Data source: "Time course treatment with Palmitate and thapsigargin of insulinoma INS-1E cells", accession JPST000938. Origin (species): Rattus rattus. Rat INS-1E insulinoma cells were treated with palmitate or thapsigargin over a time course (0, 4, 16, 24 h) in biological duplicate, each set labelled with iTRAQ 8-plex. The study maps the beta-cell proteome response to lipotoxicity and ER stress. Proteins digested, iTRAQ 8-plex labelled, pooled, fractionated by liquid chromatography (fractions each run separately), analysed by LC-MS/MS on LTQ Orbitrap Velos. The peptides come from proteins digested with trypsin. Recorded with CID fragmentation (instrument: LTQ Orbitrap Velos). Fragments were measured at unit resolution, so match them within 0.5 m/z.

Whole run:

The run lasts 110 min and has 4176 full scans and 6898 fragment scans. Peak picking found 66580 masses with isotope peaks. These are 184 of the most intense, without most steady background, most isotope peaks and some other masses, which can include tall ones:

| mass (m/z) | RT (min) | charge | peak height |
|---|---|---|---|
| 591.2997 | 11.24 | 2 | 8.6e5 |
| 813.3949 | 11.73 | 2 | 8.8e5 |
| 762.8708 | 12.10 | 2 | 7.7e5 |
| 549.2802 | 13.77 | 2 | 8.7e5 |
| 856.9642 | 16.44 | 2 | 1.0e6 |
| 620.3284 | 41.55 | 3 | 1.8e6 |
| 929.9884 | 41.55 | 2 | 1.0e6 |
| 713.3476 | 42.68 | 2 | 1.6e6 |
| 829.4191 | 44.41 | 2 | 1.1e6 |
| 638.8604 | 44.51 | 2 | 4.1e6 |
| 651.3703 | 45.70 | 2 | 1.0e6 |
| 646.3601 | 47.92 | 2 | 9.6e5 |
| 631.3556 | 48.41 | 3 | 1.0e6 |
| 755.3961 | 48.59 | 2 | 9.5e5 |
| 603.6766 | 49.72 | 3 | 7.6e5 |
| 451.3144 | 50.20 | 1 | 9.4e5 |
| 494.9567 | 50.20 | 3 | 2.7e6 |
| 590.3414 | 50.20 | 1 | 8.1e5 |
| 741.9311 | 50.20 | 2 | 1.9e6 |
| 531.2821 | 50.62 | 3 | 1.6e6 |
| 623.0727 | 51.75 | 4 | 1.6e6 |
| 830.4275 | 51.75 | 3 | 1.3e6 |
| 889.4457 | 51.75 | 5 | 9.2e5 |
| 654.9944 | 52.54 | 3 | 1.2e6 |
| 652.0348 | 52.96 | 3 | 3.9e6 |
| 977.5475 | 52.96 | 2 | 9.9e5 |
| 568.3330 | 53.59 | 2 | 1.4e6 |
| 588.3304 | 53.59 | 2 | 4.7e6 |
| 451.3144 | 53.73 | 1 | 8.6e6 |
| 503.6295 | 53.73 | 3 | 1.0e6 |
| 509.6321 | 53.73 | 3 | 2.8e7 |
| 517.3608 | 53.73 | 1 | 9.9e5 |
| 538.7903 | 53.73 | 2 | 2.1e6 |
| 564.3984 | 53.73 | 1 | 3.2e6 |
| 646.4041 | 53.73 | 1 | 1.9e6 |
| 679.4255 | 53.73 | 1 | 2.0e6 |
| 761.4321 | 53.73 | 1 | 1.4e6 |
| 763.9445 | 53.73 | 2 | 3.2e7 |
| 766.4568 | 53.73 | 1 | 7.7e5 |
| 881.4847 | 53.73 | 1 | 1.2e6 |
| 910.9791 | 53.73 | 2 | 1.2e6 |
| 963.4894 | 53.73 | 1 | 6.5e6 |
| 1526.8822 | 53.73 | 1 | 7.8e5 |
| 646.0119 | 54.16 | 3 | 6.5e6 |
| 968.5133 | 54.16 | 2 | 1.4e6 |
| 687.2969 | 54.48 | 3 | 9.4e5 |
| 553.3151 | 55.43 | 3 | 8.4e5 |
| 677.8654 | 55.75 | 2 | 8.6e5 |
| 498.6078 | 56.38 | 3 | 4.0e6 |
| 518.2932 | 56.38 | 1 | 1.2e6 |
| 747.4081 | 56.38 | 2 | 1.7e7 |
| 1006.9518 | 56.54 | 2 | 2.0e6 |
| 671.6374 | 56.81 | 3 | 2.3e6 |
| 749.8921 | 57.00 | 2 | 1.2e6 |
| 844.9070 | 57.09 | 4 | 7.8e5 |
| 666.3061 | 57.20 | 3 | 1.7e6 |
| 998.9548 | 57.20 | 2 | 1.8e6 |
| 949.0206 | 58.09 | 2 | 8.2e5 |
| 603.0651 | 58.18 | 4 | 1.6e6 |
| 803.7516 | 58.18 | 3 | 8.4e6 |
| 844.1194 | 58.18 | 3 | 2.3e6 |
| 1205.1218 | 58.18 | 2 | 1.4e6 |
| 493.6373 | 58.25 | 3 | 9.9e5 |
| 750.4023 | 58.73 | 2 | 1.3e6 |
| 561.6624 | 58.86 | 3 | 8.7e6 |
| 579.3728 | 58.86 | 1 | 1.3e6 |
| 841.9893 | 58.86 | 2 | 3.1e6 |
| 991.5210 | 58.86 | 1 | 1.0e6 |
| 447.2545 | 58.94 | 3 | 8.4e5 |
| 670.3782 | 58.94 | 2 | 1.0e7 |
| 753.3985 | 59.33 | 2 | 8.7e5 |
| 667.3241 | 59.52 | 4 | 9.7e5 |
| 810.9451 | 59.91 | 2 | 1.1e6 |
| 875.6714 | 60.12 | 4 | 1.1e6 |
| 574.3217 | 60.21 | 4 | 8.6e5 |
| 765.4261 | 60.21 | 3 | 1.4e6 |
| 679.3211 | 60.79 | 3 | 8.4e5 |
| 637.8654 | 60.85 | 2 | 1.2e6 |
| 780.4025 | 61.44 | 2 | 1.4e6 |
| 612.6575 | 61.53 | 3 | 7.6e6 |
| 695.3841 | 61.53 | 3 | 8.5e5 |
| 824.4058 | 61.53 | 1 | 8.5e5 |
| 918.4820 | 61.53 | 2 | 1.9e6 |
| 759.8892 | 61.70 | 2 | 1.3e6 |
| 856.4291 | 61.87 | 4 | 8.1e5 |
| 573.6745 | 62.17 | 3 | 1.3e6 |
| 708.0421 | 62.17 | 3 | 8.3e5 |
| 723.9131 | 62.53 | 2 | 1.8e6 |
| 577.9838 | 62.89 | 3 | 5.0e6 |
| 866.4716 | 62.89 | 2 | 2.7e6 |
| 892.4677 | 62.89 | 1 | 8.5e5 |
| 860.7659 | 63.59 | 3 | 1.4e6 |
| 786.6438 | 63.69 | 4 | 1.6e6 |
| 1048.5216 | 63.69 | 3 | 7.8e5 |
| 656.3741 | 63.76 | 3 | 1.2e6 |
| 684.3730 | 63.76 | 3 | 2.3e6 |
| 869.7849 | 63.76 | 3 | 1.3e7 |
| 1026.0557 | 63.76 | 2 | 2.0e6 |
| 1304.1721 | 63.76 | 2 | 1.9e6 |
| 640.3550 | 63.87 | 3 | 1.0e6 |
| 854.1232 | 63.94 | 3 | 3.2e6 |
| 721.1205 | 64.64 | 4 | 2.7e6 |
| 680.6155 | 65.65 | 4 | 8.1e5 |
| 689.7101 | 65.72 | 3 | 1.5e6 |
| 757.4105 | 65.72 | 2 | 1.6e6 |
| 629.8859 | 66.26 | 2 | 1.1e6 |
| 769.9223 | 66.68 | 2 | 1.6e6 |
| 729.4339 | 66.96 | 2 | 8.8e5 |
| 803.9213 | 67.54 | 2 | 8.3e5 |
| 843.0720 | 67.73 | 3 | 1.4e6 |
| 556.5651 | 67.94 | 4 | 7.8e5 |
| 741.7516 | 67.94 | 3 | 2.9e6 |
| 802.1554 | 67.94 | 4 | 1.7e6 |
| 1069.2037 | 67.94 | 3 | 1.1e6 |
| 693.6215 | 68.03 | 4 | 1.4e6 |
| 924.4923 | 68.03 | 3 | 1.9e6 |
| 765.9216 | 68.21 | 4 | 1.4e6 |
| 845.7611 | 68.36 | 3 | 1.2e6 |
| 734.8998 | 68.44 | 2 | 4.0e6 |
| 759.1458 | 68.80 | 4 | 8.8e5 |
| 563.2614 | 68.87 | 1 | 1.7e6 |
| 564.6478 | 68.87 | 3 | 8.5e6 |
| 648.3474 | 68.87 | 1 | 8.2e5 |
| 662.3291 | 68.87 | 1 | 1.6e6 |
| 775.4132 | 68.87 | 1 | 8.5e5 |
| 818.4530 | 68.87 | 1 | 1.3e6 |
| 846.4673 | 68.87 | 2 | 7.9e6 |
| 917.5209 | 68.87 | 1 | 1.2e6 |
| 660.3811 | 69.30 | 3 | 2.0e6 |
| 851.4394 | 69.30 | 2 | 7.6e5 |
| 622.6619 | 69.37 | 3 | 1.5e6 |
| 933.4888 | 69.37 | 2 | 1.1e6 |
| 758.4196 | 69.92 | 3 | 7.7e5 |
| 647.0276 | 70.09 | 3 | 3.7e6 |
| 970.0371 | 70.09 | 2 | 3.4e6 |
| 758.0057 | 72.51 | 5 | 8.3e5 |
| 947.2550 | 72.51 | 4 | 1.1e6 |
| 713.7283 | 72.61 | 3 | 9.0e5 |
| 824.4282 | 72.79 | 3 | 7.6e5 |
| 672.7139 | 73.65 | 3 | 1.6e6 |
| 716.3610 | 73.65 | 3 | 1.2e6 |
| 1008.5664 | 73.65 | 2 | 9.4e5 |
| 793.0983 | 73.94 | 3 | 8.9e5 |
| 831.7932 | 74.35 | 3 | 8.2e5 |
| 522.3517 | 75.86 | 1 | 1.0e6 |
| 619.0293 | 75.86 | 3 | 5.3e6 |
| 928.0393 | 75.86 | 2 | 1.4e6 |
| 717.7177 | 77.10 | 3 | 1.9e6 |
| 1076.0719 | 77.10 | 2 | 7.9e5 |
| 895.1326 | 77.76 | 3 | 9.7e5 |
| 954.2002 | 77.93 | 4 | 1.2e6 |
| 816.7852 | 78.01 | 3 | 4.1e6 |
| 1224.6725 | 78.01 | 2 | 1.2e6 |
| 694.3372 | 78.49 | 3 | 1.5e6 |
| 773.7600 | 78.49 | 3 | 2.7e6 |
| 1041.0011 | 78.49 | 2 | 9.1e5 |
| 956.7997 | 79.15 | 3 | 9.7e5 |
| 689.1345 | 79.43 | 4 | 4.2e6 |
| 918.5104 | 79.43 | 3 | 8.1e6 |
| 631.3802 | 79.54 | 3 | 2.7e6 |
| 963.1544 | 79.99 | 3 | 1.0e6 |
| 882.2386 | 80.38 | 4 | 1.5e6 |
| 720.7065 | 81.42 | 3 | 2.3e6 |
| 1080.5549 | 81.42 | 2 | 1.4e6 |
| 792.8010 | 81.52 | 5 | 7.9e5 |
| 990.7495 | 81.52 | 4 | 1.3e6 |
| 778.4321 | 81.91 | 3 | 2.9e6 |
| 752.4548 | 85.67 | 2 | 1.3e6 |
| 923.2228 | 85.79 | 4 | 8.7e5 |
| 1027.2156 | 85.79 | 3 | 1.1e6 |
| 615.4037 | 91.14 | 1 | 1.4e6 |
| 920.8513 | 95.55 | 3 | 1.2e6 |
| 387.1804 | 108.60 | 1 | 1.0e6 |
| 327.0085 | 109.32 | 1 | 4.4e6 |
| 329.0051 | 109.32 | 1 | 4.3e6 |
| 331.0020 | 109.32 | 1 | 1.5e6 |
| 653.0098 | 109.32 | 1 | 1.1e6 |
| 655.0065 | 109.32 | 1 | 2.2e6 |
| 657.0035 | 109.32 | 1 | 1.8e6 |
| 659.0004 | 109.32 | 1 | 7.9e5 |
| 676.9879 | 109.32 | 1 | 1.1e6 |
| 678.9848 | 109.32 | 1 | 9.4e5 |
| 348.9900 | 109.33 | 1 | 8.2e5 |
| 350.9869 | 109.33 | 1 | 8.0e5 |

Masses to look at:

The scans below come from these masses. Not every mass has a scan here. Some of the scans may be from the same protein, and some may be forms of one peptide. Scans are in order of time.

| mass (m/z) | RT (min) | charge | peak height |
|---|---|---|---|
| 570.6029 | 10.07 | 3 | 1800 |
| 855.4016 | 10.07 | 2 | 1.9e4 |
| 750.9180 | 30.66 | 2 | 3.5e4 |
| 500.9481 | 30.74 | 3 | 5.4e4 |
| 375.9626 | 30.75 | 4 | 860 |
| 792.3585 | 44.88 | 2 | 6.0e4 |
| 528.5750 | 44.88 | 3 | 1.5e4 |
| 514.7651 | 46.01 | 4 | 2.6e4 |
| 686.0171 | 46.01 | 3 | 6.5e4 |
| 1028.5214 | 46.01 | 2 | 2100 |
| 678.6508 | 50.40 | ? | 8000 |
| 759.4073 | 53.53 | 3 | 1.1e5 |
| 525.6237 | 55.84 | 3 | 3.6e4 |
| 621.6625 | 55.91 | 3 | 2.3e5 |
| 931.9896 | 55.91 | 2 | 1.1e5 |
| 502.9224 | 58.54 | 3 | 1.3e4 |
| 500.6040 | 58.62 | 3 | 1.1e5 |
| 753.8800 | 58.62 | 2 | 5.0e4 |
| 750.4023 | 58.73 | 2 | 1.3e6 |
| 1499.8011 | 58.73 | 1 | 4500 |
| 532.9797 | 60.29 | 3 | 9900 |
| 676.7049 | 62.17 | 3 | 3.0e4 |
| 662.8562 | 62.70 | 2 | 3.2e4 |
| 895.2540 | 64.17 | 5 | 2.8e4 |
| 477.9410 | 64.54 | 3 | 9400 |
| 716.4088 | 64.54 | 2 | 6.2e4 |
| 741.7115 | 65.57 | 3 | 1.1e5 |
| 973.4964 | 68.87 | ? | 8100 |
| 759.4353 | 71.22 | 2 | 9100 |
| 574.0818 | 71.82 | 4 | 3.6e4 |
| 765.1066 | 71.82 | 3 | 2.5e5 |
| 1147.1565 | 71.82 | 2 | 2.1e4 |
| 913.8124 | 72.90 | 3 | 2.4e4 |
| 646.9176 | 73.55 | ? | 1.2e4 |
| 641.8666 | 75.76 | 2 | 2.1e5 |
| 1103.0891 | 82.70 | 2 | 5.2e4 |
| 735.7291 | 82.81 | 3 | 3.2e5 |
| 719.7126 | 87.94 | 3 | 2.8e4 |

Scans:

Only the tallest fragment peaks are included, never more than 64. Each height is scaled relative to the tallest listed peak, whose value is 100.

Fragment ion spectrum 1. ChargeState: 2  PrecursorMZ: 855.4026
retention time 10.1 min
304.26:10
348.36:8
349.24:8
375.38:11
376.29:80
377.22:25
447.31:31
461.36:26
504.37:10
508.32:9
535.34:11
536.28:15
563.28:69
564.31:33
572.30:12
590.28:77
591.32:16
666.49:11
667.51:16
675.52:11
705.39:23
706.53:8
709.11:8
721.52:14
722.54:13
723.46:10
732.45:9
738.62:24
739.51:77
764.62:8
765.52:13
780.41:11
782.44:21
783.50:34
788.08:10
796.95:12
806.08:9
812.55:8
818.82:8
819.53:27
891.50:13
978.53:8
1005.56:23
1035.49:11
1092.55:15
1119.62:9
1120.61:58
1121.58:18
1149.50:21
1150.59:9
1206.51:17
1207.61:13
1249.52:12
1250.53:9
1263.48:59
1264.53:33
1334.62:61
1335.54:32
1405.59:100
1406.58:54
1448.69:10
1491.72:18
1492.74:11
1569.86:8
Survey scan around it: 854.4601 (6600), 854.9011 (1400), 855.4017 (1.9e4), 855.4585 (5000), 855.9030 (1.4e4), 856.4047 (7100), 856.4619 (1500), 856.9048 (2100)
Peak annotations:
461.36  y4
590.28  y5 +E
705.39  y6 +D
891.50  y8 +GE
978.53  y9 +S
1035.49  y10 +G
1092.55  y11 +G
1149.50  y12 +G
1206.51  y13 +G
1263.48  y14 +G
1334.62  y15 +A
376.29  b1 +[+304.2054]-A
447.31  b2 +A
504.37  b3 +G
675.52  b6 +GGG
732.45  b7 +G
819.53  b8 +S
1005.56  b10 +GE
1120.61  b11 +D
1249.52  b12 +E
1448.69  b14 +AQ
572.30  y5-H2O
348.36  a1
377.22  b1 iso1
591.32  y5 iso1
706.53  y6 iso1
1121.58  b11 iso1
1150.59  y12 iso1
1207.61  y13 iso1
1250.53  b12 iso1
1264.53  y14 iso1
1335.54  y15 iso1
Possible identities: {"[+304.2054]-AAGGGGGSGEDEAQSR": 0.99}
Source protein: Golgi phosphoprotein 3 (Golph3, A0ABK0LJH8, Rattus norvegicus)

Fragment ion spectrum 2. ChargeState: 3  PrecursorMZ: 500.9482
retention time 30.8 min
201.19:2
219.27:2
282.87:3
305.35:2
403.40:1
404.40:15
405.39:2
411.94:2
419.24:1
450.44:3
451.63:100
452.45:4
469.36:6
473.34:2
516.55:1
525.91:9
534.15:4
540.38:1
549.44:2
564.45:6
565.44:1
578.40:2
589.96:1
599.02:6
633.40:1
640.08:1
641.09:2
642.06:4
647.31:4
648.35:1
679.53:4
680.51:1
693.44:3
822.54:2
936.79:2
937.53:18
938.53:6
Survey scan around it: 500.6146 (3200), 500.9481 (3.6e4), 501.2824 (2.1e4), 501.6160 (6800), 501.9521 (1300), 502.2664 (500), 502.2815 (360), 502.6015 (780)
Peak annotations:
451.63  y1 +K[+304.2054]
564.45  y2 +L
282.87  y2++
679.53  y3 +D
549.44  y7++
404.40  b1 +[+304.2054]-V
693.44  b4 +SSD
822.54  b5 +E
937.53  b6 +D
469.36  b6++
525.91  b7++ +L
405.39  b1 iso1
452.45  y1 iso1
565.44  y2 iso1
680.51  y3 iso1
938.53  b6 iso1
Possible identities: {"[+304.2054]-VSSDEDLK[+304.2054]": 0.98}
Source protein: Sorting nexin-5 (Snx5, B1H267, Rattus norvegicus)

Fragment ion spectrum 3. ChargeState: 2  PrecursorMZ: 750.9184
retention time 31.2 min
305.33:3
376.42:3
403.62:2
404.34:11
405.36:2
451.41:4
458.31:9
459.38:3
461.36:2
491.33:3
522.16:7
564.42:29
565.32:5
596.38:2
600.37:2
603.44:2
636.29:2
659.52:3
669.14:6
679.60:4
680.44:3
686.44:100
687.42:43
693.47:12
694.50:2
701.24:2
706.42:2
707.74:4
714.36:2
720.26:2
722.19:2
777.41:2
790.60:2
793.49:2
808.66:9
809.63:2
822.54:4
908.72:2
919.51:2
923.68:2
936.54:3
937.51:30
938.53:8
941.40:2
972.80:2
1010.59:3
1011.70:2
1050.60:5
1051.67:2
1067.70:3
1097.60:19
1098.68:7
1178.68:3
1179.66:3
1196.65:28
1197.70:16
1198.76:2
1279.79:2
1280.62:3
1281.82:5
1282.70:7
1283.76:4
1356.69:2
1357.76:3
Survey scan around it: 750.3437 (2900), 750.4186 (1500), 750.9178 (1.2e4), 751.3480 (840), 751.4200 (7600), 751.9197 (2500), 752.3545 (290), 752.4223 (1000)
The same neutral mass as scan 2, in a different charge state and at about the same time. Shared peaks include scan 2's b1, b4, b5, b6, y1, y2 and y3.
Peak annotations:
451.41  y1 +K[+304.2054]
564.42  y2 +L
679.60  y3 +D
808.66  y4 +E
1010.59  y6 +SD
1097.60  y7 +S
404.34  b1 +[+304.2054]-V
491.33  b2 +S
693.47  b4 +SD
822.54  b5 +E
937.51  b6 +D
1050.60  b7 +L
919.51  b6-H2O
376.42  a1
405.36  b1 iso1
565.32  y2 iso1
694.50  b4 iso1
809.63  y4 iso1
938.53  b6 iso1
1011.70  y6 iso1
1051.67  b7 iso1
1098.68  y7 iso1
Possible identities: {"[+304.2054]-VSSDEDLK[+304.2054]": 0.99}
Source protein: Sorting nexin-5 (Snx5, B1H267, Rattus norvegicus)

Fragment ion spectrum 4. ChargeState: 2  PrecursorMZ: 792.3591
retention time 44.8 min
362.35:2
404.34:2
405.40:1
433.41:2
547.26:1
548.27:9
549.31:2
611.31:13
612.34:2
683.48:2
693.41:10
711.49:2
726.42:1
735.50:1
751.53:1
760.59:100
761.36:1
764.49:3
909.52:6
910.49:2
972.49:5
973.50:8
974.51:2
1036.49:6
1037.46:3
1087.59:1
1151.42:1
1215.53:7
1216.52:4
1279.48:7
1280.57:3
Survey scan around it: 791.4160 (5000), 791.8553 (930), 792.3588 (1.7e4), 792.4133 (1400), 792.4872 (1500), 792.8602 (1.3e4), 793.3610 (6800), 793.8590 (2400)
Peak annotations:
611.31  y4
1036.49  y7 +YM[+15.9949]D
362.35  b1 +[+304.2054]-G
548.27  b3 +AD
973.50  b6 +YM[+15.9949]D
693.41  b4-H2O
549.31  b3 iso1
612.34  y4 iso1
974.51  b6 iso1
1037.46  y7 iso1
Possible identities: {"[+304.2054]-GADYM[+15.9949]DC[+57.0215]LYR": 0.99}
Source protein: Cullin 2 (Cul2, D4A0H4, Rattus norvegicus)

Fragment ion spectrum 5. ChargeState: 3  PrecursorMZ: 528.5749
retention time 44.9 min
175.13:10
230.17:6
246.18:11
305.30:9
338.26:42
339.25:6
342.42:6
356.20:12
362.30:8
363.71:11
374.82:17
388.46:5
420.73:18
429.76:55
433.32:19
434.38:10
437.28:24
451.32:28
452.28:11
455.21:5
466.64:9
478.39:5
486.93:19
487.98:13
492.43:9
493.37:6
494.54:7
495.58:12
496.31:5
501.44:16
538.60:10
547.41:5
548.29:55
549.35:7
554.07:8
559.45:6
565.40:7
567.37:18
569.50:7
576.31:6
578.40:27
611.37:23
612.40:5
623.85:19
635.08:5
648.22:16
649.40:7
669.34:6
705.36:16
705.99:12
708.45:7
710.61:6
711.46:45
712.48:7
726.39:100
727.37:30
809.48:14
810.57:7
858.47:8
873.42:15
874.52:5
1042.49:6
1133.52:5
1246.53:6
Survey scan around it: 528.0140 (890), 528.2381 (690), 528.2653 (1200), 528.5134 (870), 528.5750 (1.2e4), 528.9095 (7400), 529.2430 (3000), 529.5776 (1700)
Same neutral mass as scan 4, at another charge and at about the same time. Shared peaks include that scan's b1, b3 and y4.
Peak annotations:
175.13  y1 +R
338.26  y2 +Y
451.32  y3 +L
611.37  y4 +C[+57.0215]
726.39  y5 +D
363.71  y5++
873.42  y6 +M[+15.9949]
437.28  y6++
576.31  y8++ +DY
362.30  b1 +[+304.2054]-G
433.32  b2 +A
548.29  b3 +D
711.46  b4 +Y
356.20  b4++
858.47  b5 +M[+15.9949]
429.76  b5++
1133.52  b7 +DC[+57.0215]
1246.53  b8 +L
623.85  b8++
705.36  b9++ +Y
708.45  y5-H2O
420.73  b5-H2O++
478.39  b6-H2O++
567.37  b7++ or y8-H2O++
452.28  y3 iso1
549.35  b3 iso1
612.40  y4 iso1
712.48  b4 iso1
727.37  y5 iso1
874.52  y6 iso1
Possible identities: {"[+304.2054]-GADYM[+15.9949]DC[+57.0215]LYR": 0.99}
Source protein: Cullin 2 (Cul2, D4A0H4, Rattus norvegicus)

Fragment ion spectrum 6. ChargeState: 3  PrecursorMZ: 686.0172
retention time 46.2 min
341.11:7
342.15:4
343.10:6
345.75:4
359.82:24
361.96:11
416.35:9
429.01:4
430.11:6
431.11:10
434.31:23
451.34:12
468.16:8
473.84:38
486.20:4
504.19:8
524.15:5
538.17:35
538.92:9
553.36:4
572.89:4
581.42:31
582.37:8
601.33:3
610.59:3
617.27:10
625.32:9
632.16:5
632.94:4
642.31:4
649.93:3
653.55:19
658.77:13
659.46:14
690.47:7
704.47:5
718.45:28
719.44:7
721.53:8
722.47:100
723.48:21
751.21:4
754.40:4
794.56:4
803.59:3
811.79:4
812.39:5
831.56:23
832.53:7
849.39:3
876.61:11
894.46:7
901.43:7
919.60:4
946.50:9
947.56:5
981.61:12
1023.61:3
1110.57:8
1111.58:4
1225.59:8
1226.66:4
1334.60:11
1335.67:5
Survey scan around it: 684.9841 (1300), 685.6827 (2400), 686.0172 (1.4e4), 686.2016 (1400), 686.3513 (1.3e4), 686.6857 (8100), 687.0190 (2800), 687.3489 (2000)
Peak annotations:
451.34  y1 +K[+304.2054]
625.32  y3 +SS
722.47  y4 +P
361.96  y4++
894.46  y6 +GD
981.61  y7 +S
1110.57  y8 +E
1225.59  y9 +N[+0.9840]
434.31  b1 +[+304.2054]-E
581.42  b2 +F
718.45  b3 +H
359.82  b3++
831.56  b4 +L
416.35  b4++
946.50  b5 +N[+0.9840]
473.84  b5++
538.17  b6++ +E
1334.60  b9 +SGD
704.47  y4-H2O
572.89  b7-H2O++
601.33  b8-H2O++
658.77  b9-H2O++
553.36  a2
690.47  a3
582.37  b2 iso1
719.44  b3 iso1
723.48  y4 iso1
832.53  b4 iso1
947.56  b5 iso1
1111.58  y8 iso1
1226.66  y9 iso1
1335.67  b9 iso1
Possible identities: {"[+304.2054]-EFHLN[+0.9840]ESGDPSSK[+304.2054]": 0.98}
Source protein: Protein SET (Set, Q63945, Rattus norvegicus)

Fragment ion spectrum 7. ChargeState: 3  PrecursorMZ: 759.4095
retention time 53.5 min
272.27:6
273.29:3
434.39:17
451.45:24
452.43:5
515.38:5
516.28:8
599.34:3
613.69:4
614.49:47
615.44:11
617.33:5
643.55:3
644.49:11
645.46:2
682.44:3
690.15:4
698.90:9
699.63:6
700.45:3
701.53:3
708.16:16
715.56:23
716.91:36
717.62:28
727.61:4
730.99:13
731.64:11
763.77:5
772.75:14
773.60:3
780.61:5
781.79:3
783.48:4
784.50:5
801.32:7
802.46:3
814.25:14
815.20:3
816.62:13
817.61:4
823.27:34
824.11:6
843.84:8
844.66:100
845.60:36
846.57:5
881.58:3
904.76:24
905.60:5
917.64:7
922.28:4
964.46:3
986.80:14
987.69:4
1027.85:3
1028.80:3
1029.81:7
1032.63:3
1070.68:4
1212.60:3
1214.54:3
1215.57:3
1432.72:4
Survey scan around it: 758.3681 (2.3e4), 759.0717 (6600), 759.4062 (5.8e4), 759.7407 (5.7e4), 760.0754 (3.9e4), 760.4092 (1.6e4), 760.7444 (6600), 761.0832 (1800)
Peak annotations:
451.45  y1 +K[+304.2054]
614.49  y2 +Y
715.56  y3 +T
816.62  y4 +T
917.64  y5 +T
1032.63  y6 +D
716.91  y10++
823.27  y12++ +LV
922.28  y14++ +PT
434.39  b1 +[+304.2054]-E
844.66  b5
1070.68  b7 +PE
730.99  b11++
708.16  y10-H2O++
814.25  y12-H2O++
727.61  b4-H2O
772.75  b12-H2O++
904.76  b14-H2O++
452.43  y1 iso1
615.44  y2 iso1
817.61  y4 iso1
845.60  b5 iso1
Possible identities: {"[+304.2054]-EPTLVPESSDTTTYK[+304.2054]": 0.99}
Source protein: NADH:ubiquinone oxidoreductase subunit V3 (Ndufv3, G3V644, Rattus norvegicus)

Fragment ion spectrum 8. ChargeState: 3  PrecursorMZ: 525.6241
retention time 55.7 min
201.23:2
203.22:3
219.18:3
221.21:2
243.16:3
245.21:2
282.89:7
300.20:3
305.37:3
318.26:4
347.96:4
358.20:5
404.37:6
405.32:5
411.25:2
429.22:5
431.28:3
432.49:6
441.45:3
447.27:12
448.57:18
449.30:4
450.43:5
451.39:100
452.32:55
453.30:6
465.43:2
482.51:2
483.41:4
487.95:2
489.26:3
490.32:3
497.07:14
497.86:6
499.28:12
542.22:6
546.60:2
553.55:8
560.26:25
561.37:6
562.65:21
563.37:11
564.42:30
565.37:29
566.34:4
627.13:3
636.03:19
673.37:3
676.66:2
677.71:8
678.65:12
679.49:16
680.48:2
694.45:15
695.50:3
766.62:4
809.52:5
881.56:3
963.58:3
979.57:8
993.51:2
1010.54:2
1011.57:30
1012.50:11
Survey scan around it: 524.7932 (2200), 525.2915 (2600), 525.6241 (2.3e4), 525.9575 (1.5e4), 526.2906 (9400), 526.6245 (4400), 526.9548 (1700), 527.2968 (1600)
Peak annotations:
451.39  y3 +EM[+15.9949]R
564.42  y4 +I
318.26  y5++ +A
448.57  y7++ +FL
1010.54  y8 +D
1011.57  b6
553.55  y9-H2O++
809.52  b4-H2O
562.65  y9++ or b7++
1012.50  b6 iso1
Possible identities: {"[+304.2054]-FIDFLAIEM[+15.9949]R": 0.45, "anything else": 0.55}
Source protein: Laminin subunit alpha 2 (Lama2, A0A8I5ZPP7, Rattus norvegicus), if the peptide is right

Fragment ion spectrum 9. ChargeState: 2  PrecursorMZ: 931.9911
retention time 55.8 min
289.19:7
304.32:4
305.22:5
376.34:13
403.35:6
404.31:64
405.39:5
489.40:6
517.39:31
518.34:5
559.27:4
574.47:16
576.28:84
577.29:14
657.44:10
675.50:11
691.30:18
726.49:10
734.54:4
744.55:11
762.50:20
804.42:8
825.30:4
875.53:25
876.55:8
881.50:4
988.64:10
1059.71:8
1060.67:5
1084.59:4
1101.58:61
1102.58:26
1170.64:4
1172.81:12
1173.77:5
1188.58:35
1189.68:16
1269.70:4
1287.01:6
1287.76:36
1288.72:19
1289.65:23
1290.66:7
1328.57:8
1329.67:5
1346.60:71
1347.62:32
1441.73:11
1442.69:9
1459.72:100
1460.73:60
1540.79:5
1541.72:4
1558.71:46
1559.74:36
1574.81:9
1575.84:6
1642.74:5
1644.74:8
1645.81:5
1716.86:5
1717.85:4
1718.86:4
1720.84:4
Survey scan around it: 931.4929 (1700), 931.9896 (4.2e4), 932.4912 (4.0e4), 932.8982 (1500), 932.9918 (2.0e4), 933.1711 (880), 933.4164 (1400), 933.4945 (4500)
Peak annotations:
289.19  y2 +NR
576.28  y5 +SAE
691.30  y6 +D
804.42  y7 +I
875.53  y8 +A
1101.58  y10 +PE
1188.58  y11 +S
1289.65  y12 +T
1346.60  y13 +G
1459.72  y14 +L
404.31  b1 +[+304.2054]-V
517.39  b2 +L
574.47  b3 +G
675.50  b4 +T
762.50  b5 +S
988.64  b7 +PE
1059.71  b8 +A
1172.81  b9 +I
1287.76  b10 +D
1574.81  b13 +SAE
559.27  y5-NH3
1084.59  y10-NH3
1170.64  y11-H2O
1328.57  y13-H2O
1441.73  y14-H2O
657.44  b4-H2O
744.55  b5-H2O
1269.70  b10-H2O
376.34  a1
734.54  a5
405.39  b1 iso1
518.34  b2 iso1
577.29  y5 iso1
876.55  y8 iso1
1060.67  b8 iso1
1102.58  y10 iso1
1173.77  b9 iso1
1189.68  y11 iso1
1288.72  b10 iso1
1290.66  y12 iso1
1347.62  y13 iso1
1460.73  y14 iso1
1575.84  b13 iso1
Possible identities: {"[+304.2054]-VLGTSPEAIDSAENR": 0.99}
Source protein: Multifunctional protein CAD (Cad, A6HA81, Rattus norvegicus)

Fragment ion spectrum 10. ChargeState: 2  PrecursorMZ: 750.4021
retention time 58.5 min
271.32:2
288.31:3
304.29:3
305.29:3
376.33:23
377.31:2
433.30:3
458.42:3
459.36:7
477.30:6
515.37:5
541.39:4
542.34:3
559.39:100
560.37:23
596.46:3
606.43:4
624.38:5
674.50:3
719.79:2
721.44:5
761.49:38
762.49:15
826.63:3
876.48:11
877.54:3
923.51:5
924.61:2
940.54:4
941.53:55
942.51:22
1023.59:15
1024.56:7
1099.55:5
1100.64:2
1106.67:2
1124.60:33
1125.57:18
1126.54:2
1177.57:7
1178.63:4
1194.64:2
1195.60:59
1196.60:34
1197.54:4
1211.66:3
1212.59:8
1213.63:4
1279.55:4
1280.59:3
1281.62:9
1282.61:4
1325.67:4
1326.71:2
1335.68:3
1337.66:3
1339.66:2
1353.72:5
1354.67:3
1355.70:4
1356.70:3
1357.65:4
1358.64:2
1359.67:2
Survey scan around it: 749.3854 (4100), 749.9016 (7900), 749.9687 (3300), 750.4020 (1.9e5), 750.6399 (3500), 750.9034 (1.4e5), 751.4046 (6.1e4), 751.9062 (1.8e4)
Peak annotations:
288.31  y2 +LR
458.42  y4 +GL
559.39  y5 +T
674.50  y6 +D
761.49  y7 +S
876.48  y8 +D
1023.59  y9 +F
1124.60  y10 +T
376.33  b1 +[+304.2054]-A
477.30  b2 +T
624.38  b3 +F
941.53  b6 +DSD
1099.55  b8 +TG
1212.59  b9 +L
1325.67  b10 +L
541.39  y5-H2O
1106.67  y10-H2O
459.36  b2-H2O
606.43  b3-H2O
721.44  b4-H2O
923.51  b6-H2O
1194.64  b9-H2O
596.46  a3
377.31  b1 iso1
560.37  y5 iso1
762.49  y7 iso1
877.54  y8 iso1
924.61  b6-H2O iso1
942.51  b6 iso1
1100.64  b8 iso1
1125.57  y10 iso1
1213.63  b9 iso1
1326.71  b10 iso1
Possible identities: {"[+304.2054]-ATFDSDTGLLR": 0.99}
Source protein: Alpha-mannosidase (Man2b1, F7FG85, Rattus norvegicus)

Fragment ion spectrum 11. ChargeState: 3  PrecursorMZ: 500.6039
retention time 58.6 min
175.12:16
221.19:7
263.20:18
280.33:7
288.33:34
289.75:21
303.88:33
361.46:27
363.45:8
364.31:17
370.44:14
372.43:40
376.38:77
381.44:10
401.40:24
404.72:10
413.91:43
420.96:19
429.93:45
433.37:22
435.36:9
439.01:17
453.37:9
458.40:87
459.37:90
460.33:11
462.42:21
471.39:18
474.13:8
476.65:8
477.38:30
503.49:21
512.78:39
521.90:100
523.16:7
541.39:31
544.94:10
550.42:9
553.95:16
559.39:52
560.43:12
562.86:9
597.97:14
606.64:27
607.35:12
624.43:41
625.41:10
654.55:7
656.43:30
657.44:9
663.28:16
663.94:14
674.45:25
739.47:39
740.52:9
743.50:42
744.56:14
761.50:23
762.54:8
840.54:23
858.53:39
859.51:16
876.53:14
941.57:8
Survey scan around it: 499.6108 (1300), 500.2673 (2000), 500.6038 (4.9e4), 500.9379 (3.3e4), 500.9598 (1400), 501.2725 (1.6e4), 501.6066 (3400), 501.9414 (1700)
The same neutral mass as scan 10, at another charge and at about the same time. Shared peaks include scan 10's b3, b6, y2, y4, y5, y6, y7 and y8.
Peak annotations:
175.12  y1 +R
288.33  y2 +L
401.40  y3 +L
458.40  y4 +G
559.39  y5 +T
280.33  y5++
674.45  y6 +D
761.50  y7 +S
381.44  y7++
876.53  y8 +D
439.01  y8++
562.86  y10++ +TF
376.38  b1 +[+304.2054]-A
477.38  b2 +T
624.43  b3 +F
739.47  b4 +D
413.91  b5++ +S
941.57  b6 +D
471.39  b6++
521.90  b7++ +T
550.42  b8++ +G
503.49  y9-H2O++
459.37  b2-H2O
462.42  b6-H2O++
597.97  b9-H2O++
654.55  b10-H2O++
460.33  b2-H2O iso1
560.43  y5 iso1
625.41  b3 iso1
740.52  b4 iso1
762.54  y7 iso1
Possible identities: {"[+304.2054]-ATFDSDTGLLR": 0.99}
Source protein: Alpha-mannosidase (Man2b1, F7FG85, Rattus norvegicus)

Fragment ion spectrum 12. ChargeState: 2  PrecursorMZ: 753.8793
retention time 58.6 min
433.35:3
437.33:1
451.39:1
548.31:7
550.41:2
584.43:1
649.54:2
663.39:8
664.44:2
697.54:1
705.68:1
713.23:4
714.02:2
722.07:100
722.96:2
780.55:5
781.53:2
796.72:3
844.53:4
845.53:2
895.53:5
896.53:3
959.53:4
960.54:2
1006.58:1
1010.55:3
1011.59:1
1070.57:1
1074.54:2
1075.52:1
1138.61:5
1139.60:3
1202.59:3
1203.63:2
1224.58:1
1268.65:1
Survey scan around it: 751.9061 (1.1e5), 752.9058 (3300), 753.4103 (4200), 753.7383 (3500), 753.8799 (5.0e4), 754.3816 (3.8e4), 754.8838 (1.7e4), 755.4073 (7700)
Peak annotations:
437.33  y3 +YVR
844.53  y6 +M[+15.9949]LF
959.53  y7 +D
433.35  b1 +[+304.2054]-Q
548.31  b2 +D
663.39  b3 +D
1070.57  b6 +M[+15.9949]LF
895.53  a5
664.44  b3 iso1
845.53  y6 iso1
960.54  y7 iso1
Possible identities: {"[+304.2054]-QDDM[+15.9949]LFYVR": 0.90}
Source protein: Uncharacterized protein KIAA0930 homolog (Q4G008, Rattus norvegicus)

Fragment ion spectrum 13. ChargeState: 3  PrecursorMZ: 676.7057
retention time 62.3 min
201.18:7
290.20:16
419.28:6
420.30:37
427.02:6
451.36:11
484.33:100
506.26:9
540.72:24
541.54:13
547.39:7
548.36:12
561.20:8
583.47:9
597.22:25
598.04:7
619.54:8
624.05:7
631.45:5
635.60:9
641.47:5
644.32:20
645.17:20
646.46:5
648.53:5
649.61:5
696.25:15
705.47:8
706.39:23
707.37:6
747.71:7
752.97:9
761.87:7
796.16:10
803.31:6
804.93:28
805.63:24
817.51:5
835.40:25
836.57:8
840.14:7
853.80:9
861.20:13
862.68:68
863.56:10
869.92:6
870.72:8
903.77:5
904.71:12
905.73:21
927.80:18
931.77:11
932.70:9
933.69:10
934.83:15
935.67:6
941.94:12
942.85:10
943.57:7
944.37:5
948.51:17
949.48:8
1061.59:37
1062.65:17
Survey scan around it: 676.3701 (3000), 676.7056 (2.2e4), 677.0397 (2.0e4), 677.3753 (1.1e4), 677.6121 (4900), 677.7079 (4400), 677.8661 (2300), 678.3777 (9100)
Peak annotations:
290.20  y2 +DR
419.28  y3 +E
506.26  y4 +S
706.39  y6 +SL
835.40  y7 +E
948.51  y8 +I
1061.59  y9 +L
804.93  y11++ +K[+304.2054]D
420.30  b1 +[+304.2054]-D
427.02  b2++ +K[+304.2054]
484.33  b3++ +D
705.47  b7++
805.63  b9++ +LS
927.80  b11++ +ED
817.51  y7-H2O
752.97  b8-H2O++
861.20  b10-H2O++
707.37  y6 iso1
836.57  y7 iso1
949.48  y8 iso1
Possible identities: {"[+304.2054]-DK[+304.2054]DLIESLSEDR": 0.99}
Source protein: RB1-inducible coiled-coil protein 1 (Rb1cc1, D3ZHK4, Rattus norvegicus)

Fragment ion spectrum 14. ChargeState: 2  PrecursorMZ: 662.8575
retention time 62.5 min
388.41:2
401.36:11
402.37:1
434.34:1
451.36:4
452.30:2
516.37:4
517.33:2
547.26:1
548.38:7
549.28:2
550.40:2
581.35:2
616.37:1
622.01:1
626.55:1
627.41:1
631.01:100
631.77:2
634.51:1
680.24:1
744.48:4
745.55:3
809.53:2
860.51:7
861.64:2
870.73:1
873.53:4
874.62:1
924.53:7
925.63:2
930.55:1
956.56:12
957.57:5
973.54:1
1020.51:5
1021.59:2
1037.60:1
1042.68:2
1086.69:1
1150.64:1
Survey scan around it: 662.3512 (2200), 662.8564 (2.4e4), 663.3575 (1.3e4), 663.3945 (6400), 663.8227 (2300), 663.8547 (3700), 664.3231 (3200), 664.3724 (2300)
Peak annotations:
401.36  y3 +LLR
516.37  y4 +D
744.48  y6 +VE
873.53  y7 +E
452.30  b1 +[+304.2054]-M[+15.9949]
924.53  b5
1037.60  b6 +L
1150.64  b7 +L
1020.51  b6-NH3
402.37  y3 iso1
874.62  y7 iso1
925.63  b5 iso1
1021.59  b6-NH3 iso1
Possible identities: {"[+304.2054]-M[+15.9949]EVEDLLR": 0.90}
Source protein: Chromodomain-helicase-DNA-binding protein 6 (Chd6, D3ZA12, Rattus norvegicus)

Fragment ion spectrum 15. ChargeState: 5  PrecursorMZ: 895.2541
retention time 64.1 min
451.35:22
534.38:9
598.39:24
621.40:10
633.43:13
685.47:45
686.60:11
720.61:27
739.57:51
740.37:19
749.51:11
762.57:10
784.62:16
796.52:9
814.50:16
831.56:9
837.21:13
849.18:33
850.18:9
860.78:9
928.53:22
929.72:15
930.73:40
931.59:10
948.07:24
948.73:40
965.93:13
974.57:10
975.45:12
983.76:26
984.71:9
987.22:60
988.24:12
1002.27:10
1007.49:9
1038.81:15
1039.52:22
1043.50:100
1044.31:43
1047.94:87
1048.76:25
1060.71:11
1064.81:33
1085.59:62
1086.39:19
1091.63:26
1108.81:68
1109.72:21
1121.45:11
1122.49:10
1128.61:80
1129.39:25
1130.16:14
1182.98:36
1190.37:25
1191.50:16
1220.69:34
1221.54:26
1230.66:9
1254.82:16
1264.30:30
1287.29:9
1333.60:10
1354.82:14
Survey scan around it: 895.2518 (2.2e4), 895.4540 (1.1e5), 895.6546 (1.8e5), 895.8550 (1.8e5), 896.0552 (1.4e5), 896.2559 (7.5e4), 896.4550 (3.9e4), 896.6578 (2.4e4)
Peak annotations: none made
Possible identities: no peptide assigned

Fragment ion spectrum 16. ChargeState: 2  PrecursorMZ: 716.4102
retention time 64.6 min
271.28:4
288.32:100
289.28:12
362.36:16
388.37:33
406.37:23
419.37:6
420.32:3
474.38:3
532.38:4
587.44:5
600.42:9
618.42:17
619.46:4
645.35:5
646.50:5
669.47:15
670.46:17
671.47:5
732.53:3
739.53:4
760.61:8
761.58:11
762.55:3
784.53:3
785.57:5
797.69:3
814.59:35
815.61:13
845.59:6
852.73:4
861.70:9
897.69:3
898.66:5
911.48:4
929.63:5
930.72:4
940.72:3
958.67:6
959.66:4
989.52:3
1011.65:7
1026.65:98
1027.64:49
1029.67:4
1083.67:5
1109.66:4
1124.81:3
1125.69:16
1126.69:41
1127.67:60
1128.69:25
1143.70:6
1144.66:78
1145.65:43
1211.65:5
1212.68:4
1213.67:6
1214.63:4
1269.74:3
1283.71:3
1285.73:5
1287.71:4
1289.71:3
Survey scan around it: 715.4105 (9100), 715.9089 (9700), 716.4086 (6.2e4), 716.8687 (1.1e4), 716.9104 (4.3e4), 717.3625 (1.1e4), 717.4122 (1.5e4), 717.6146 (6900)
Peak annotations:
288.32  y2 +IR
474.38  y4 +AD
587.44  y5 +I
814.59  y7 +NL
929.63  y8 +D
1026.65  y9 +P
406.37  b1 +[+304.2054]-T
618.42  b3 +PD
732.53  b4 +N
845.59  b5 +L
958.67  b6 +I
1029.67  b7 +A
1144.66  b8 +D
271.28  y2-NH3
600.42  b3-H2O
940.72  b6-H2O
1011.65  b7-H2O
1126.69  b8-H2O
1127.67  b8-NH3
619.46  b3 iso1
815.61  y7 iso1
959.66  b6 iso1
1027.64  y9 iso1
1128.69  b8-NH3 iso1
1145.65  b8 iso1
Possible identities: {"[+304.2054]-TPDNLIADIR": 0.99}
Source protein: HAUS augmin like complex subunit 6 (Haus6, A0A0G2K4Y6, Rattus norvegicus)

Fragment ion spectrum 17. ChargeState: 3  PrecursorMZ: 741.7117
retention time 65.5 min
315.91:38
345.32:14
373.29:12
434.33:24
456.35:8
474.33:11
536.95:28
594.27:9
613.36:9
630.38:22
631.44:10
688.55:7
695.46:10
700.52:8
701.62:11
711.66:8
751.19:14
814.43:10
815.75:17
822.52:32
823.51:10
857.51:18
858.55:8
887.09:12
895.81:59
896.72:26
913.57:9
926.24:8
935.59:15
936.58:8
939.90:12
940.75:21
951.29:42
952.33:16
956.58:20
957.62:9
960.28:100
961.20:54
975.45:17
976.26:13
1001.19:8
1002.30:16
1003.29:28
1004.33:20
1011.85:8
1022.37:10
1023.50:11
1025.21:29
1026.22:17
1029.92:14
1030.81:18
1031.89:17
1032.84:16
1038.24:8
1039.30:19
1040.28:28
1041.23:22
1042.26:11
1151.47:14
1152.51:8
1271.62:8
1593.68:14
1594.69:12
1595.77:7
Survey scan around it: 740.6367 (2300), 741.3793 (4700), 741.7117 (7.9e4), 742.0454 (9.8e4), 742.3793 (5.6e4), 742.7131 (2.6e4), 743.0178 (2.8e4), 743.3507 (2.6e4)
Peak annotations:
345.32  y3 +AVR
474.33  y4 +E
630.38  y5 +R
315.91  y5++
373.29  y6++ +D
536.95  y9++ +VVE
701.62  y12++ +LSE
751.19  y13++ +V
815.75  y14++ +E
895.81  y15++ +C[+57.0215]
434.33  b1 +[+304.2054]-E
594.27  b2 +C[+57.0215]
822.52  b4 +EV
935.59  b5 +L
1151.47  b7 +SE
1593.68  b11
939.90  b13++ +RE
975.45  b14++ +A
1025.21  b15++ +V
456.35  y4-H2O
613.36  y5-NH3
857.51  y7-NH3
956.58  y8-NH3
1271.62  y11-NH3
695.46  a3
631.44  y5 iso1
823.51  b4 iso1
858.55  y7-NH3 iso1
936.58  b5 iso1
957.62  y8-NH3 iso1
1152.51  b7 iso1
1594.69  b11 iso1
Possible identities: {"[+304.2054]-EC[+57.0215]EVLSEVVEDREAVR": 0.99}
Source protein: Serine dehydratase-like (Sdsl, A0A6N3IN21, Rattus norvegicus)

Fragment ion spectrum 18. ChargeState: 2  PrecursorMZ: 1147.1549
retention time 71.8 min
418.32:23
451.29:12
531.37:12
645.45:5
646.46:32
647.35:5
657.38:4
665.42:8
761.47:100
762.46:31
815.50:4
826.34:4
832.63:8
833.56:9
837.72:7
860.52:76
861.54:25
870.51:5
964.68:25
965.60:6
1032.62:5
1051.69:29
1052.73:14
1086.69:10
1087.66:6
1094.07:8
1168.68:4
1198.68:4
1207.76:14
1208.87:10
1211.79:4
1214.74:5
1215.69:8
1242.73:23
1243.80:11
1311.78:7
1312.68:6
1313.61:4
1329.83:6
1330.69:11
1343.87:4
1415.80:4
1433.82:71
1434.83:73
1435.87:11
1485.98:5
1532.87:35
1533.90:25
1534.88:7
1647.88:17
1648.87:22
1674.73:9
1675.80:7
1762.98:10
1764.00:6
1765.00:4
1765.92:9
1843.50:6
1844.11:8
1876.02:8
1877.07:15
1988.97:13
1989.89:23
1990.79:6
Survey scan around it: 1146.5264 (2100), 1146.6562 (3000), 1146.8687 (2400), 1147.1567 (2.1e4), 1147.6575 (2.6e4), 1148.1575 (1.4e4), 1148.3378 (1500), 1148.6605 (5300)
Peak annotations:
451.29  y1 +K[+304.2054]
665.42  y3 +TL
964.68  y6 +PTT
1051.69  y7 +S
1207.76  y9 +GV
1433.82  y11 +PE
1532.87  y12 +V
1647.88  y13 +D
1762.98  y14 +D
1876.02  y15 +L
418.32  b1 +[+304.2054]-I
531.37  b2 +L
646.46  b3 +D
761.47  b4 +D
860.52  b5 +V
1086.69  b7 +PE
1242.73  b9 +GV
1329.83  b10 +S
1415.80  y11-H2O
815.50  y13-H2O++
1311.78  b10-H2O
832.63  a5
1214.74  a9
647.35  b3 iso1
762.46  b4 iso1
861.54  b5 iso1
965.60  y6 iso1
1052.73  y7 iso1
1087.66  b7 iso1
1208.87  y9 iso1
1243.80  b9 iso1
1312.68  b10-H2O iso1
1434.83  y11 iso1
1533.90  y12 iso1
1764.00  y14 iso1
Possible identities: {"[+304.2054]-ILDDVPEGVSPTTTLK[+304.2054]": 0.99}
Source protein: Protein RRP5 homolog (Pdcd11, D3ZNI3, Rattus norvegicus)

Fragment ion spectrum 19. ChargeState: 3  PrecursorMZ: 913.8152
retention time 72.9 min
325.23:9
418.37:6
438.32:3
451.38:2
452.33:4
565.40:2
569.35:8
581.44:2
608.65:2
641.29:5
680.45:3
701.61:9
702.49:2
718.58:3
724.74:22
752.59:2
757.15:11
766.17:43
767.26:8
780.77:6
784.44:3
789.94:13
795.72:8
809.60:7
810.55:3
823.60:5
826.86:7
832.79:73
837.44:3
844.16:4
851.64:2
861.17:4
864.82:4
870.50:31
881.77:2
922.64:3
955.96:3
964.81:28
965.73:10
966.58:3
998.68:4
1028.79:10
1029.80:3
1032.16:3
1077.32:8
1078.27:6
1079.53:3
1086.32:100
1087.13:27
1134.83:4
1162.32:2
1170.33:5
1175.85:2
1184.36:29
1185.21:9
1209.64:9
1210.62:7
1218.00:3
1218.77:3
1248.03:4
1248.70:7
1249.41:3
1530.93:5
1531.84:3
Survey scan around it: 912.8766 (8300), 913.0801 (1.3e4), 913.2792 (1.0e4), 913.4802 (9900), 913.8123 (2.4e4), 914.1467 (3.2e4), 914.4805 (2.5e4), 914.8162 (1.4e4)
Peak annotations:
569.35  y5
1209.64  y11
418.37  b1 +[+304.2054]-L
581.44  b2 +Y
680.45  b3 +V
809.60  b4 +E
922.64  b5 +L
608.65  b7++ +HR
701.61  b9++ +GE
1530.93  b10 +E
766.17  b10++
964.81  b14++
1028.79  b15++ +Q
1086.32  b16++ +D
724.74  b16+++
1134.83  b17++ +P
1184.36  b18++ +V
789.94  b18+++
832.79  b19+++ +Q
870.50  b20+++ +L
757.15  b10-H2O++ or b17+++
810.55  b4 iso1
1210.62  y11 iso1
1531.84  b10 iso1
Possible identities: {"[+304.2054]-LYVELHRGEEPGQDQDPVQLL": 0.99}
Source protein: UBX domain-containing protein 1 (Ubxn1, Q499N6, Rattus norvegicus)

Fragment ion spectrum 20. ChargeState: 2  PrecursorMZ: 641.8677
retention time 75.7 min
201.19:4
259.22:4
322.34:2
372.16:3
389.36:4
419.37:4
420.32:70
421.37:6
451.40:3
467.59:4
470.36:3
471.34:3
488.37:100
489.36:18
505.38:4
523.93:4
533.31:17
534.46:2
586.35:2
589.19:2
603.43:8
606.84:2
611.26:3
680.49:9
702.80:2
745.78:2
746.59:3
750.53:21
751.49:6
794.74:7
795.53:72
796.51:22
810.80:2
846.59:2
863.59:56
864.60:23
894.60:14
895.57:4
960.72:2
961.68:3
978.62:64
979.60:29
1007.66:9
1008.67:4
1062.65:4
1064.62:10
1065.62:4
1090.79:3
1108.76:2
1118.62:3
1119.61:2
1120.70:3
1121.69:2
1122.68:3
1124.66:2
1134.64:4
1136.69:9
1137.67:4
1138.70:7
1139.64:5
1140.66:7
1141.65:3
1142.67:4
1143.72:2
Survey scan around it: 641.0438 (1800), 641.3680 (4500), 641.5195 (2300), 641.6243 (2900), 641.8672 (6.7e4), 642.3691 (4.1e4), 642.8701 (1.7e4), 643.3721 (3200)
Peak annotations:
389.36  y3 +LTR
488.37  y4 +V
603.43  y5 +D
750.53  y6 +F
863.59  y7 +I
420.32  b1 +[+304.2054]-D
533.31  b2 +I
680.49  b3 +F
795.53  b4 +D
894.60  b5 +V
1007.66  b6 +L
1108.76  b7 +T
259.22  y2-NH3
470.36  y4-H2O
471.34  y4-NH3
586.35  y5-NH3
846.59  y7-NH3
1090.79  b7-H2O
505.38  a2
421.37  b1 iso1
489.36  y4 iso1
534.46  b2 iso1
751.49  y6 iso1
796.51  b4 iso1
864.60  y7 iso1
895.57  b5 iso1
1008.67  b6 iso1
Possible identities: {"[+304.2054]-DIFDVLTR": 0.99}
Source protein: Myotubularin (Mtm1, Q6AXQ4, Rattus norvegicus)

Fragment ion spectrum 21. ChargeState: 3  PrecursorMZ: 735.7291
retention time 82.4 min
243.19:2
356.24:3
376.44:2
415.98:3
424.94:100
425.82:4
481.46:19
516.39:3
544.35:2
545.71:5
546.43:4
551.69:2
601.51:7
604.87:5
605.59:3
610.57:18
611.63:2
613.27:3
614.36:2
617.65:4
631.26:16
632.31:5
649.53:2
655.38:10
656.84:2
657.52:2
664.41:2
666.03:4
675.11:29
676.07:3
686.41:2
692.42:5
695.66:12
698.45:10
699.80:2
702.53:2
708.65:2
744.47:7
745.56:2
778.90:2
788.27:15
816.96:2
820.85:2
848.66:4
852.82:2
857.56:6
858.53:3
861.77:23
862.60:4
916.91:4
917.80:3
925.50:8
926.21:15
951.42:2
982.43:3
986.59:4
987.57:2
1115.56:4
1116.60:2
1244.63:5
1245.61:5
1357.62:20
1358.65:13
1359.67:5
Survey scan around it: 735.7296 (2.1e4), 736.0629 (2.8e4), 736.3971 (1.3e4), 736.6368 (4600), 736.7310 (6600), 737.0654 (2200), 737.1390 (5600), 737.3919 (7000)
Peak annotations:
848.66  y5
424.94  y5++
481.46  y6++ +I
610.57  y8++ +EE
675.11  y9++ +E
788.27  y11++ +LL
861.77  y12++ +M[+15.9949]
925.50  y13++ +Q
982.43  y14++ +L
655.38  y14+++
698.45  y15+++ +E
243.19  b2 +[+42.0106]-AE
356.24  b3 +L
631.26  b5 +QM[+15.9949]
744.47  b6 +L
857.56  b7 +L
986.59  b8 +E
1115.56  b9 +E
1244.63  b10 +E
1357.62  b11 +I
613.27  b5-H2O
632.31  b5 iso1
745.56  b6 iso1
858.53  b7 iso1
987.57  b8 iso1
1116.60  b9 iso1
1358.65  b11 iso1
Possible identities: {"[+42.0106]-AELQM[+15.9949]LLEEEIPSGK[+304.2054]R": 0.99}
Source protein: Abl interactor 1 (Abi1, Q9QZM5, Rattus norvegicus)

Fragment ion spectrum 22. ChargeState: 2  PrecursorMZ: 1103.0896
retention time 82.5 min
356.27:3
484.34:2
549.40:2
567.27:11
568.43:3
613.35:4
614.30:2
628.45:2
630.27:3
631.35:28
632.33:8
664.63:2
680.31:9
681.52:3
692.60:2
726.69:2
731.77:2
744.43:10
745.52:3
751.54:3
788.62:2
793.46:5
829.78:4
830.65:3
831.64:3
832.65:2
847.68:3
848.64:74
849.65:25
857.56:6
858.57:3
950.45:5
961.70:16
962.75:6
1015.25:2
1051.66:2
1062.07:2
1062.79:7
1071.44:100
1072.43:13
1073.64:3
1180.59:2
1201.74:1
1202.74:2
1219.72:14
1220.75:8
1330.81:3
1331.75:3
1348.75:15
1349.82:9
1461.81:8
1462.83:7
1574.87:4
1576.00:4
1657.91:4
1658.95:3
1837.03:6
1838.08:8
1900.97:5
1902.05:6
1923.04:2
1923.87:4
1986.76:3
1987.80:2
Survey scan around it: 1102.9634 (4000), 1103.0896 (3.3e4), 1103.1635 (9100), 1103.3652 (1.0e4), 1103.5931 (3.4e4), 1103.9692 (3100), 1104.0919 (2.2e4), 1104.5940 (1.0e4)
Same neutral mass as scan 21, in a different charge state and at about the same time. Shared peaks include scan 21's b3, b5, b6, b7 and y5.
Peak annotations:
664.63  y3 +GK[+304.2054]R
751.54  y4 +S
848.64  y5 +P
961.70  y6 +I
1219.72  y8 +EE
1348.75  y9 +E
1461.81  y10 +L
1574.87  y11 +L
356.27  b3 +[+42.0106]-AEL
484.34  b4 +Q
631.35  b5 +M[+15.9949]
744.43  b6 +L
857.56  b7 +L
1201.74  y8-H2O
1202.74  y8-NH3
1330.81  y9-H2O
1331.75  y9-NH3
613.35  b5-H2O
632.33  b5 iso1
745.52  b6 iso1
849.65  y5 iso1
858.57  b7 iso1
962.75  y6 iso1
1220.75  y8 iso1
1349.82  y9 iso1
1462.83  y10 iso1
1576.00  y11 iso1
Possible identities: {"[+42.0106]-AELQM[+15.9949]LLEEEIPSGK[+304.2054]R": 0.99}
Source protein: Abl interactor 1 (Abi1, Q9QZM5, Rattus norvegicus)

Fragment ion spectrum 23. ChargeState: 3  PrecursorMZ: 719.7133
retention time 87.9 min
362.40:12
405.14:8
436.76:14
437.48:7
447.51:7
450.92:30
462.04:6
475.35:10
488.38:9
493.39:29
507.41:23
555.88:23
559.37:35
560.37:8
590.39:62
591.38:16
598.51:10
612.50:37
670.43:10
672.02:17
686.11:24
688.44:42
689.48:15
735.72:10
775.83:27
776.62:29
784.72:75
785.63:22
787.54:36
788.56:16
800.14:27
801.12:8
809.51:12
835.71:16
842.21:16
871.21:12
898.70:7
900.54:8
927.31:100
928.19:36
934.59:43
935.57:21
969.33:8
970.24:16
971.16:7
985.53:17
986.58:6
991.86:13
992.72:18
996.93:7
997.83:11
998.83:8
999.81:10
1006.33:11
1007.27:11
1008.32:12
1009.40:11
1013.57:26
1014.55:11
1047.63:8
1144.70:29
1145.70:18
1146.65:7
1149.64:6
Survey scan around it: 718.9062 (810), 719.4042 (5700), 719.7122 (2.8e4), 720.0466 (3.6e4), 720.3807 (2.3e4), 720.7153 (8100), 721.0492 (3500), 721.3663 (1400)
Peak annotations:
488.38  y4
559.37  y5 +A
688.44  y6 +E
787.54  y7 +V
934.59  y8 +F
1047.63  y9 +L
1144.70  y10 +P
842.21  y14++
898.70  y15++ +I
362.40  b1 +[+304.2054]-G
475.35  b2 +I
900.54  b5 +D[+21.9819]QC[+57.0215]
450.92  b5++
1013.57  b6 +I
612.50  b8++ +PL
686.11  b9++ +F
735.72  b10++ +V
800.14  b11++ +E
835.71  b12++ +A
871.21  b13++ +A
927.31  b14++ +L
670.43  y6-H2O
447.51  a2
985.53  a6
560.37  y5 iso1
689.48  y6 iso1
788.56  y7 iso1
935.57  y8 iso1
1014.55  b6 iso1
1145.70  y10 iso1
Possible identities: {"[+304.2054]-GIDQC[+57.0215]IPLFVEAALER with a sodium ion in place of a proton (+21.982 Da); the site is not settled": 0.90}
Source protein: Importin 7 (Predicted), isoform CRA_c (Ipo7, A6I801, Rattus norvegicus)

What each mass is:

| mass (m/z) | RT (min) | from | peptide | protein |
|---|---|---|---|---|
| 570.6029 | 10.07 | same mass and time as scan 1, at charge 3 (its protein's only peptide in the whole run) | [+304.2054]-AAGGGGGSGEDEAQSR | Golph3 (rests on one peptide) |
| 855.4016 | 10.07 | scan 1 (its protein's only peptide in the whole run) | [+304.2054]-AAGGGGGSGEDEAQSR | Golph3 (rests on one peptide) |
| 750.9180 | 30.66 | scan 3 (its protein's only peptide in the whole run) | [+304.2054]-VSSDEDLK[+304.2054] | Snx5 (rests on one peptide) |
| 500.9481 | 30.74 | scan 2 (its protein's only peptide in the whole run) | [+304.2054]-VSSDEDLK[+304.2054] | Snx5 (rests on one peptide) |
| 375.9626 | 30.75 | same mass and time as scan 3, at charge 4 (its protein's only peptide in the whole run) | [+304.2054]-VSSDEDLK[+304.2054] | Snx5 (rests on one peptide) |
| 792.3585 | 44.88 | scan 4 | [+304.2054]-GADYM[+15.9949]DC[+57.0215]LYR | Cul2 |
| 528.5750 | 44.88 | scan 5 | [+304.2054]-GADYM[+15.9949]DC[+57.0215]LYR | Cul2 |
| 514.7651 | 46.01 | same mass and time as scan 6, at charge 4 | [+304.2054]-EFHLN[+0.9840]ESGDPSSK[+304.2054] | Set |
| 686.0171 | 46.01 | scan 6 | [+304.2054]-EFHLN[+0.9840]ESGDPSSK[+304.2054] | Set |
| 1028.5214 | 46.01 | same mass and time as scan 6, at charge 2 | [+304.2054]-EFHLN[+0.9840]ESGDPSSK[+304.2054] | Set |
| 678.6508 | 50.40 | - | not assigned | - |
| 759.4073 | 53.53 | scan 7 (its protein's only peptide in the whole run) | [+304.2054]-EPTLVPESSDTTTYK[+304.2054] | Ndufv3 (rests on one peptide) |
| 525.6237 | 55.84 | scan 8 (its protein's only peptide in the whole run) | [+304.2054]-FIDFLAIEM[+15.9949]R (only a guess) | Lama2, if the peptide is right (rests on one peptide) |
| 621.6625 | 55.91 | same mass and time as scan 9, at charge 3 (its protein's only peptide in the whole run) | [+304.2054]-VLGTSPEAIDSAENR | Cad (rests on one peptide) |
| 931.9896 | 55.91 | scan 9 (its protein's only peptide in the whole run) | [+304.2054]-VLGTSPEAIDSAENR | Cad (rests on one peptide) |
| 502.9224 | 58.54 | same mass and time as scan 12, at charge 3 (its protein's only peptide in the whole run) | [+304.2054]-QDDM[+15.9949]LFYVR | Uncharacterized protein KIAA0930 homolog (Q4G008) (rests on one peptide) |
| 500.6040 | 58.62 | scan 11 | [+304.2054]-ATFDSDTGLLR | Man2b1 |
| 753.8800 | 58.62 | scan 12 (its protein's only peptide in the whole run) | [+304.2054]-QDDM[+15.9949]LFYVR | Uncharacterized protein KIAA0930 homolog (Q4G008) (rests on one peptide) |
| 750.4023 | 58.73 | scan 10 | [+304.2054]-ATFDSDTGLLR | Man2b1 |
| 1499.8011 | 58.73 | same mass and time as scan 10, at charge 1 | [+304.2054]-ATFDSDTGLLR | Man2b1 |
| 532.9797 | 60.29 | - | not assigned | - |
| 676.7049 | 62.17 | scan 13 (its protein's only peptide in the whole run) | [+304.2054]-DK[+304.2054]DLIESLSEDR | Rb1cc1 (rests on one peptide) |
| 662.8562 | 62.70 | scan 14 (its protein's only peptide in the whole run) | [+304.2054]-M[+15.9949]EVEDLLR | Chd6 (rests on one peptide) |
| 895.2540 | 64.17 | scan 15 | not assigned | - |
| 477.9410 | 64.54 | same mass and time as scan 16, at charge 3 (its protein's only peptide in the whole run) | [+304.2054]-TPDNLIADIR | Haus6 (rests on one peptide) |
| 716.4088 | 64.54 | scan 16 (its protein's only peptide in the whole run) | [+304.2054]-TPDNLIADIR | Haus6 (rests on one peptide) |
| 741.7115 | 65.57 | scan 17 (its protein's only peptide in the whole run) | [+304.2054]-EC[+57.0215]EVLSEVVEDREAVR | Sdsl (rests on one peptide) |
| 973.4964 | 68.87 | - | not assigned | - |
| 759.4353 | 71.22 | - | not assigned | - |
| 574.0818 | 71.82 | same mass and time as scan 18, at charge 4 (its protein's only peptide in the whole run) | [+304.2054]-ILDDVPEGVSPTTTLK[+304.2054] | Pdcd11 (rests on one peptide) |
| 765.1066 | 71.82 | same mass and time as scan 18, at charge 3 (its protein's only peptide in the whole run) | [+304.2054]-ILDDVPEGVSPTTTLK[+304.2054] | Pdcd11 (rests on one peptide) |
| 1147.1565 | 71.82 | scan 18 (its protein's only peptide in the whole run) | [+304.2054]-ILDDVPEGVSPTTTLK[+304.2054] | Pdcd11 (rests on one peptide) |
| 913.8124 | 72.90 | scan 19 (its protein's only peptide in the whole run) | [+304.2054]-LYVELHRGEEPGQDQDPVQLL | Ubxn1 (rests on one peptide) |
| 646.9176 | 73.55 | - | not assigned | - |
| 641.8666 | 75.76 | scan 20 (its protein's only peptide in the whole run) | [+304.2054]-DIFDVLTR | Mtm1 (rests on one peptide) |
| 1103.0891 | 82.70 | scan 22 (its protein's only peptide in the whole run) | [+42.0106]-AELQM[+15.9949]LLEEEIPSGK[+304.2054]R | Abi1 (rests on one peptide) |
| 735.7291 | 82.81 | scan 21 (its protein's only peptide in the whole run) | [+42.0106]-AELQM[+15.9949]LLEEEIPSGK[+304.2054]R | Abi1 (rests on one peptide) |
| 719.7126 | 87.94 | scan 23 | [+304.2054]-GIDQC[+57.0215]IPLFVEAALER with a sodium ion in place of a proton (+21.982 Da) (unlocalised) | Ipo7 |